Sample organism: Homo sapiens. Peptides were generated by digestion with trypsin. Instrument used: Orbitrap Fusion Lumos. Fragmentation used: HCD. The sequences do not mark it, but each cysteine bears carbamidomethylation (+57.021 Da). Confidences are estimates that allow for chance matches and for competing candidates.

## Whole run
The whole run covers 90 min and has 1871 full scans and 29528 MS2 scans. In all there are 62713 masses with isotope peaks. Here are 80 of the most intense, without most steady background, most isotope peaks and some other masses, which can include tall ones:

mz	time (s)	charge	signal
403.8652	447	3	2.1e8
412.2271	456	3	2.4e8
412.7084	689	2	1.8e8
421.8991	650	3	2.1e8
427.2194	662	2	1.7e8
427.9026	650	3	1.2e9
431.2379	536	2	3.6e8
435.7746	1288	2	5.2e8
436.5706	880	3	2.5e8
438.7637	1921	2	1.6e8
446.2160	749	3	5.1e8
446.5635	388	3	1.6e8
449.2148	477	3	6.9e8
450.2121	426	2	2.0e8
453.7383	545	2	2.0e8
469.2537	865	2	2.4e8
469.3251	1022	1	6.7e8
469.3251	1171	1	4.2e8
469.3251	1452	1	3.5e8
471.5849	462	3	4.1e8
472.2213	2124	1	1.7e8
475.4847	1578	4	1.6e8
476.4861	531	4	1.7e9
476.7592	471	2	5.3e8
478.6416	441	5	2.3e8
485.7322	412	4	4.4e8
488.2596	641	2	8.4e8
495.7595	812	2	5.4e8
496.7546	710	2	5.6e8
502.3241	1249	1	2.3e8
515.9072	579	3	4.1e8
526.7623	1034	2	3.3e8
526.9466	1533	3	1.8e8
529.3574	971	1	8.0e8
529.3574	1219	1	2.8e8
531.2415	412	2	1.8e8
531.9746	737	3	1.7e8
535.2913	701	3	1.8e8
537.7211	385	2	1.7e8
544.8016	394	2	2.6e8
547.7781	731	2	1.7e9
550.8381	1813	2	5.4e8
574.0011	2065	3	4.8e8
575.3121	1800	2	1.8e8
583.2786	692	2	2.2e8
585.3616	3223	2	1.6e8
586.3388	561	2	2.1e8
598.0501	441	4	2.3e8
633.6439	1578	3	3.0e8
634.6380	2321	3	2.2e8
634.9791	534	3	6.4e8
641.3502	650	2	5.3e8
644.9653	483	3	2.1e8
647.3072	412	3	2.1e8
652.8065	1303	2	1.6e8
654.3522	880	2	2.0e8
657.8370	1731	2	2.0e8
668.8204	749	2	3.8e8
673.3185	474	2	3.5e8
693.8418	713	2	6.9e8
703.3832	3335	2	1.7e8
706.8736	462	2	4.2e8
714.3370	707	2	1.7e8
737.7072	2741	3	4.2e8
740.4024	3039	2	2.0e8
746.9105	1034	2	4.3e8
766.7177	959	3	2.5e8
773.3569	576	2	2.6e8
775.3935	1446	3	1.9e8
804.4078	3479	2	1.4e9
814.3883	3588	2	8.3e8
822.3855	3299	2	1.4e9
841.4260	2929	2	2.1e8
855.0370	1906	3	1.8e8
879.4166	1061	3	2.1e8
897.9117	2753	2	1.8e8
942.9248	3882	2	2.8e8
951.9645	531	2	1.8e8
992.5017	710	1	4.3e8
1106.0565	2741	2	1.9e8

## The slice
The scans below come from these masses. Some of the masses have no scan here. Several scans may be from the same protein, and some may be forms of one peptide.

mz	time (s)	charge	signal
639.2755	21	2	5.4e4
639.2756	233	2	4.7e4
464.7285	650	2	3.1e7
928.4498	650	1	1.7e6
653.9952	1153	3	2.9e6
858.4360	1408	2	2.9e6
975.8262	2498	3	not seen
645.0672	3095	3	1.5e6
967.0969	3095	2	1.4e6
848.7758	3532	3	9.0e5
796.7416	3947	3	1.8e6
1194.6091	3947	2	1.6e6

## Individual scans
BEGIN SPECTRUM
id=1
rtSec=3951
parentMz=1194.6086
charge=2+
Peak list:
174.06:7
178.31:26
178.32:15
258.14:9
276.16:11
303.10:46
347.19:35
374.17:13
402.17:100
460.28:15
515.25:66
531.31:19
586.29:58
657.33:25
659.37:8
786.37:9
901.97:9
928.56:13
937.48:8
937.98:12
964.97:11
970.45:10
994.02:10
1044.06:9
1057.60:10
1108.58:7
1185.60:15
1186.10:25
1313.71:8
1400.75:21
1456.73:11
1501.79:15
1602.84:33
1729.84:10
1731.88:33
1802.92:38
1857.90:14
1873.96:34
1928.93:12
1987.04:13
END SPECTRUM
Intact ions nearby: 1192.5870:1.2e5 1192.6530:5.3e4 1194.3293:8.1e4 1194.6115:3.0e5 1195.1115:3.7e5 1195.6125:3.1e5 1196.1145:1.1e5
Candidate sequences: {"[+42.0106]-MEVLAAETTSQQERLQAIAEK": "near certain"}
What each peak is:
402.17 → b3
515.25 → b4
586.29 → b5
303.10 → b2
1802.92 → y16
347.19 → y3
1873.96 → y17
1602.84 → y14
1731.88 → y15
1186.10 → prec-NH3++
657.33 → b6
1400.75 → y12
531.31 → y5
1501.79 → y13
460.28 → y4
1185.60 → prec-H2O++
1857.90 → b16
1987.04 → y18
374.17 → a3
928.56 → y8
1928.93 → b17
937.98 → y17++ iso1
276.16 → y2
964.97 → b17++
994.02 → y18++
1057.60 → y9
1729.84 → b15
970.45 → b9-H2O
901.97 → y16++
258.14 → y2-H2O
786.37 → b7
1313.71 → y11
937.48 → y17++
659.37 → y6
174.06 → b1

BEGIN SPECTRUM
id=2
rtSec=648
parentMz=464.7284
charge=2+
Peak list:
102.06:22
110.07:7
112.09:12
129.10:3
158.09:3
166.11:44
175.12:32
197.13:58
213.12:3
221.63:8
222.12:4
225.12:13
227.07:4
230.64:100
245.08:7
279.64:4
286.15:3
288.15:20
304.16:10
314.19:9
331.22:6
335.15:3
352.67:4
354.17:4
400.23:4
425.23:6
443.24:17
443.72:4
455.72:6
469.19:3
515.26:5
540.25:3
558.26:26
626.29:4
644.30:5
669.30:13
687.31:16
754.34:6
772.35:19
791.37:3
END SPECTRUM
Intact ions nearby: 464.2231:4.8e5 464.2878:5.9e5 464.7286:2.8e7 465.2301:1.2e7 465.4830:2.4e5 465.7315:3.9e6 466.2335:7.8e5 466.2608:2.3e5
Candidate sequences: {"[-17.0265]-QLEDERR": "near certain"}
What each peak is:
197.13 → a2
175.12 → y1
558.26 → y4-NH3
102.06 → E immonium
288.15 → y4++
443.24 → y3-NH3
687.31 → y5-NH3
225.12 → b2
112.09 → R-NH3 immonium
314.19 → y2-NH3
245.08 → int(ED)
455.72 → prec-H2O++
331.22 → y2
754.34 → b6
227.07 → int(ED-H2O)
354.17 → b3
352.67 → y5++
279.64 → y4-NH3++
469.19 → b4
158.09 → y1-NH3
286.15 → int(ER)

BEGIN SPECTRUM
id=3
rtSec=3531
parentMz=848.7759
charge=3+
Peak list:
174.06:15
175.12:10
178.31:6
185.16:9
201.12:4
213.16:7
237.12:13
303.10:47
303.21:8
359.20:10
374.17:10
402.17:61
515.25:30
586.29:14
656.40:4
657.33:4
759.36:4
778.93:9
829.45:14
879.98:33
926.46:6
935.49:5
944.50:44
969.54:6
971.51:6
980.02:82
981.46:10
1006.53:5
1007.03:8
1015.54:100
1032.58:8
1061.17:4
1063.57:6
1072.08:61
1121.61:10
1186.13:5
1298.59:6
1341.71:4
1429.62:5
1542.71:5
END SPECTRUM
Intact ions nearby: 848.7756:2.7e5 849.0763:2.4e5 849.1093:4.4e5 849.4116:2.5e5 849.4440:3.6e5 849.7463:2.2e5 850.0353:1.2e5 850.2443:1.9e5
Relative to scan 1, the neutral mass is about 156.10 Da heavier. The peaks in common include that scan's b1, b2, b3, b4, b5 and b6. Shifted by that mass, divided by the ion's charge: scan 1's y16++ to 980.02 (y17++ here), y17++ to 1015.54 (y18++ here), y18++ to 1072.08 (y19++ here).
Candidate sequences: {"[+42.0106]-MEVLAAETTSQQERLQAIAEKR": "near certain"}
What each peak is:
1015.54 → y18++
980.02 → y17++
402.17 → b3
1072.08 → y19++
303.10 → b2
944.50 → y16++
879.98 → y15++
515.25 → b4
174.06 → b1
586.29 → b5
829.45 → y14++
374.17 → a3
1121.61 → y20++
175.12 → y1
185.16 → int(VL-CO)
778.93 → y13++
303.21 → y2
1007.03 → y18-NH3++
213.16 → int(VL)
971.51 → y17-NH3++
1063.57 → y19-NH3++
1006.53 → y18-H2O++
1186.13 → y21++
935.49 → y16-H2O++
657.33 → b6

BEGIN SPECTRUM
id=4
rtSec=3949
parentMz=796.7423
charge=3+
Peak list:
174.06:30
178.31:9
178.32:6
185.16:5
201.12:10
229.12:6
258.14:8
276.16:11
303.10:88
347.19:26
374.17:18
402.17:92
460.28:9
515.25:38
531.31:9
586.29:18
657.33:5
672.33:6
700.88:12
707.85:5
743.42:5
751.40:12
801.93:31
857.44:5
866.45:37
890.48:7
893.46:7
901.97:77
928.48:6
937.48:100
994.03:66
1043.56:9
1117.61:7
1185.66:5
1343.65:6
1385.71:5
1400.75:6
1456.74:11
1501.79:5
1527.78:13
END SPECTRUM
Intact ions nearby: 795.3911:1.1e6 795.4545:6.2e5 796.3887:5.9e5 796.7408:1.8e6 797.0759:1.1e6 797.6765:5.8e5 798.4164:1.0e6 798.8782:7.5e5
The same neutral mass as scan 1, at another charge and at about the same time. The peaks in common include that scan's y3, y4, y5, y12, y13, y16++, y17++ and y18++.
Candidate sequences: {"[+42.0106]-MEVLAAETTSQQERLQAIAEK": "near certain"}
What each peak is:
937.48 → y17++
402.17 → b3
303.10 → b2
901.97 → y16++
994.03 → y18++
515.25 → b4
866.45 → y15++
801.93 → y14++
174.06 → b1
347.19 → y3
586.29 → b5
374.17 → a3
700.88 → y12++
751.40 → y13++
276.16 → y2
201.12 → int(EV-CO)
531.31 → y5
460.28 → y4
1043.56 → y19++
258.14 → y2-H2O
893.46 → y16-NH3++
928.48 → y17-H2O++
1400.75 → y12
229.12 → int(EV)
657.33 → b6
857.44 → y15-H2O++
1501.79 → y13
1185.66 → y10

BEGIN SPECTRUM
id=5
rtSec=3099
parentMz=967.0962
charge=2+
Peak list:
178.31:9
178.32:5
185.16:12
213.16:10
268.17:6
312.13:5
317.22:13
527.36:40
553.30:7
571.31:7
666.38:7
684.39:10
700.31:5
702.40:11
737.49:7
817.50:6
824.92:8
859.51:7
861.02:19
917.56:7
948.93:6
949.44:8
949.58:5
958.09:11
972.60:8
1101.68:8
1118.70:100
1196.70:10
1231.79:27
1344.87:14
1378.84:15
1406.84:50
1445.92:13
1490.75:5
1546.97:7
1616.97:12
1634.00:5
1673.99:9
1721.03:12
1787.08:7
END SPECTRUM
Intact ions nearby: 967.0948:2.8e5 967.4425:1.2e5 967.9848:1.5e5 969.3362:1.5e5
Candidate sequences: {"VLSSTTLLPRQPLPLGIK": "near certain"}
What each peak is:
1118.70 → y10
1406.84 → b13
527.36 → y5
1231.79 → y11
861.02 → y16++
1378.84 → a13
1344.87 → y12
1445.92 → y13
317.22 → y3
1721.03 → y16
185.16 → a2
1616.97 → b15
958.09 → prec-H2O++
702.40 → b7
684.39 → b7-H2O
1196.70 → b11
213.16 → b2
1673.99 → b16
1101.68 → y10-NH3
1787.08 → b17
737.49 → y7
571.31 → b6-H2O
917.56 → y17++
1546.97 → y14
268.17 → int(PLG)
817.50 → y15++
1634.00 → y15

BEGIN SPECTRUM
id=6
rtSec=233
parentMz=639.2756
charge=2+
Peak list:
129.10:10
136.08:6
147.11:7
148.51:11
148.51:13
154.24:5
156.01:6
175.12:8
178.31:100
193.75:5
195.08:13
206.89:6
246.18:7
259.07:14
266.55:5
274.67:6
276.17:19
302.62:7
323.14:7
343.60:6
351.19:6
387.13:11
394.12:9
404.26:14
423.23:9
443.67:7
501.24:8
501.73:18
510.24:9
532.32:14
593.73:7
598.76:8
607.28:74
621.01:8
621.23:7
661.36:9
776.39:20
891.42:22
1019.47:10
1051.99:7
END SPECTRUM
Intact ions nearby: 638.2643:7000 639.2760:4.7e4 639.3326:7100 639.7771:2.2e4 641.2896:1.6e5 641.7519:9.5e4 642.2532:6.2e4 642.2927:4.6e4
Candidate sequences: {"[-17.0265]-QM[+15.9949]QDDEQKTR": "near certain"}
What each peak is:
607.28 → prec-CH4SO++
891.42 → y7
776.39 → y6
276.17 → y2
501.73 → y8-NH3++
404.26 → y3
259.07 → b2
532.32 → y4
195.08 → b2-CH4SO
387.13 → b3
1019.47 → y8
510.24 → y8++
661.36 → y5
501.24 → y8-H2O++
175.12 → y1
323.14 → b3-CH4SO

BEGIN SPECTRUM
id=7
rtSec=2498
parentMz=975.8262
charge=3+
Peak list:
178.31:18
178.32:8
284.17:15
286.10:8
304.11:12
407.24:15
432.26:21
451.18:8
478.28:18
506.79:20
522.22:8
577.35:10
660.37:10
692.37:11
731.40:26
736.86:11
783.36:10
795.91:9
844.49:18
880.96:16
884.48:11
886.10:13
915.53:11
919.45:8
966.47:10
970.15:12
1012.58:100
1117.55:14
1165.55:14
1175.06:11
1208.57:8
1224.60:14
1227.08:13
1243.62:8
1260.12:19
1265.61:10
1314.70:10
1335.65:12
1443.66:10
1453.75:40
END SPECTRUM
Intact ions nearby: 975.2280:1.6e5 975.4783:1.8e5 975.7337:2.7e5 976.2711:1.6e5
Candidate sequences: {"AVVHAVDGTAEN[+0.9840]GIHPLSSSEVDELIHK": "very likely"}
What each peak is:
1453.75 → y13
1260.12 → y24++
478.28 → b5
880.96 → y16++
407.24 → b4
284.17 → y2
1224.60 → y23++
1165.55 → b12
1117.55 → y21++
886.10 → y25+++
1335.65 → b14
304.11 → int(SSE)
970.15 → prec-NH3+++
1175.06 → y22++
692.37 → b7
736.86 → b15++
577.35 → b6
795.91 → y14++
1243.62 → y11
1208.57 → b24++
286.10 → int(SSE-H2O)

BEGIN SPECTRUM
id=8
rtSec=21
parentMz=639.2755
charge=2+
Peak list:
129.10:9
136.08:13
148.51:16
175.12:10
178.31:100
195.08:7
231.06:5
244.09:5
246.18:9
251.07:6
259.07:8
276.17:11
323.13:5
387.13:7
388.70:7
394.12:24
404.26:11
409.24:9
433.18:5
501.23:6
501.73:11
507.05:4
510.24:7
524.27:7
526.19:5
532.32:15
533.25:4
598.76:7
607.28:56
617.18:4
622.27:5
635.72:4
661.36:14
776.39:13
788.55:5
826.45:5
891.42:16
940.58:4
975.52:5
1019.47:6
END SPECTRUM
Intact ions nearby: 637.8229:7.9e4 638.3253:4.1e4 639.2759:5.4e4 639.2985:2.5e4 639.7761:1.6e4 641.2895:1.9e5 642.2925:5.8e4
The same precursor as scan 6, but 4 min earlier. Shared peaks include scan 6's y2, y3, y4, y5, y6, y7, y8 and y8++.
Candidate sequences: {"[-17.0265]-QM[+15.9949]QDDEQKTR": "near certain"}
What each peak is:
607.28 → prec-CH4SO++
891.42 → y7
532.32 → y4
661.36 → y5
776.39 → y6
404.26 → y3
276.17 → y2
501.73 → y8-NH3++
175.12 → y1
259.07 → b2
387.13 → b3
388.70 → y6++
195.08 → b2-CH4SO
510.24 → y8++
1019.47 → y8
501.23 → y8-H2O++
323.13 → b3-CH4SO
617.18 → b5

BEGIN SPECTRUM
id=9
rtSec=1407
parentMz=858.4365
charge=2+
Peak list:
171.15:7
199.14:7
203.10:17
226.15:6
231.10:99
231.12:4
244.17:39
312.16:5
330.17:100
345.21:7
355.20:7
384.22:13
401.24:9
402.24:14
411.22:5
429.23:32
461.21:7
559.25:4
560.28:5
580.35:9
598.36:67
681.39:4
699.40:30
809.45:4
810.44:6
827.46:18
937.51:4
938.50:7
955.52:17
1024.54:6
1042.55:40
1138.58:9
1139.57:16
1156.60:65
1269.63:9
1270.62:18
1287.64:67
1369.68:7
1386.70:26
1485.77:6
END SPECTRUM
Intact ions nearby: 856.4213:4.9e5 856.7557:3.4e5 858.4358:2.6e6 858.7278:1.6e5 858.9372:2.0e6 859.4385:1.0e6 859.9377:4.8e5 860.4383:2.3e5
Candidate sequences: {"TEVVMNSQQTPVGTPK": "near certain"}
What each peak is:
330.17 → b3
231.10 → b2
598.36 → y6
1287.64 → y12
1156.60 → y11
1042.55 → y10
244.17 → y2
429.23 → b4
699.40 → y7
1386.70 → y13
827.46 → y8
1270.62 → y12-NH3
955.52 → y9
203.10 → a2
1139.57 → y11-NH3
402.24 → y4
384.22 → y4-H2O
580.35 → y6-H2O
401.24 → a4
1269.63 → y12-H2O
1138.58 → y11-H2O
345.21 → y3
171.15 → int(VV-CO)
938.50 → y9-NH3
1369.68 → y13-NH3
199.14 → int(VV)
355.20 → int(TPVG)
1024.54 → y10-H2O
810.44 → y8-NH3
226.15 → y2-H2O
1485.77 → y14
312.16 → b3-H2O
411.22 → b4-H2O
560.28 → b5
809.45 → y8-H2O
231.12 → int(VM)
937.51 → y9-H2O
681.39 → y7-H2O

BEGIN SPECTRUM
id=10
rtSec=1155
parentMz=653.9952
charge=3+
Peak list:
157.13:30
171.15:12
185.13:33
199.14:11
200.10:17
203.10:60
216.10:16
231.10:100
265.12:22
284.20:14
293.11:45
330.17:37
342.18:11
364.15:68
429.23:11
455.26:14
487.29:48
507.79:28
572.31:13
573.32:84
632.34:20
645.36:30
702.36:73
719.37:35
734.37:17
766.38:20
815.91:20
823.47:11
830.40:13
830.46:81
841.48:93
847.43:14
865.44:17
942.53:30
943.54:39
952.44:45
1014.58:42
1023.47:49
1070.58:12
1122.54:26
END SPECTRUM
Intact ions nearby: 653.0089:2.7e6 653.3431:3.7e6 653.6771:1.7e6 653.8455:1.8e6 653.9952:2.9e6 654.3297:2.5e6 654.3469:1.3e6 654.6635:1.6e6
Compared with scan 9, the neutral mass is about 244.11 Da heavier. The peaks in common include scan 9's b2, b3 and b4.
Candidate sequences: {"TEVVMN[+0.9840]SQQTPVGTPKDK": "likely", "TEVVMNSQ[+0.9840]QTPVGTPKDK": "long shot"}
What each peak is under the best match:
231.10 → b2
841.48 → y8
203.10 → a2
487.29 → y4
330.17 → b3
645.36 → y6
942.53 → y9
766.38 → y14++
815.91 → y15++
865.44 → y16++
1070.58 → y10
429.23 → b4
823.47 → y8-H2O

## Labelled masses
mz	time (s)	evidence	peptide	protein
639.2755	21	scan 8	[-17.0265]-QM[+15.9949]QDDEQKTR	PALM
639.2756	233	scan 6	[-17.0265]-QM[+15.9949]QDDEQKTR	PALM
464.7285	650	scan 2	[-17.0265]-QLEDERR	PALM
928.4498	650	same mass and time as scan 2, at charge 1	[-17.0265]-QLEDERR	PALM
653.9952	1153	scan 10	TEVVMN[+0.9840]SQQTPVGTPKDK (site uncertain)	PALM
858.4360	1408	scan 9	TEVVMNSQQTPVGTPK	PALM
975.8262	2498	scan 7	AVVHAVDGTAEN[+0.9840]GIHPLSSSEVDELIHK	a variant or close relative of PALM
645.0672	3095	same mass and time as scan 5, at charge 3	VLSSTTLLPRQPLPLGIK	PALM
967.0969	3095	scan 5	VLSSTTLLPRQPLPLGIK	PALM
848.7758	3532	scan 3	[+42.0106]-MEVLAAETTSQQERLQAIAEKR	PALM
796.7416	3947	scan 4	[+42.0106]-MEVLAAETTSQQERLQAIAEK	PALM
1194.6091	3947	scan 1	[+42.0106]-MEVLAAETTSQQERLQAIAEK	PALM

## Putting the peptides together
- Scans 1, 2, 3, 4, 5, 6, 7, 8, 9 and 10: 8 peptides of Paralemmin-1 (PALM, O75781) or of its close relatives.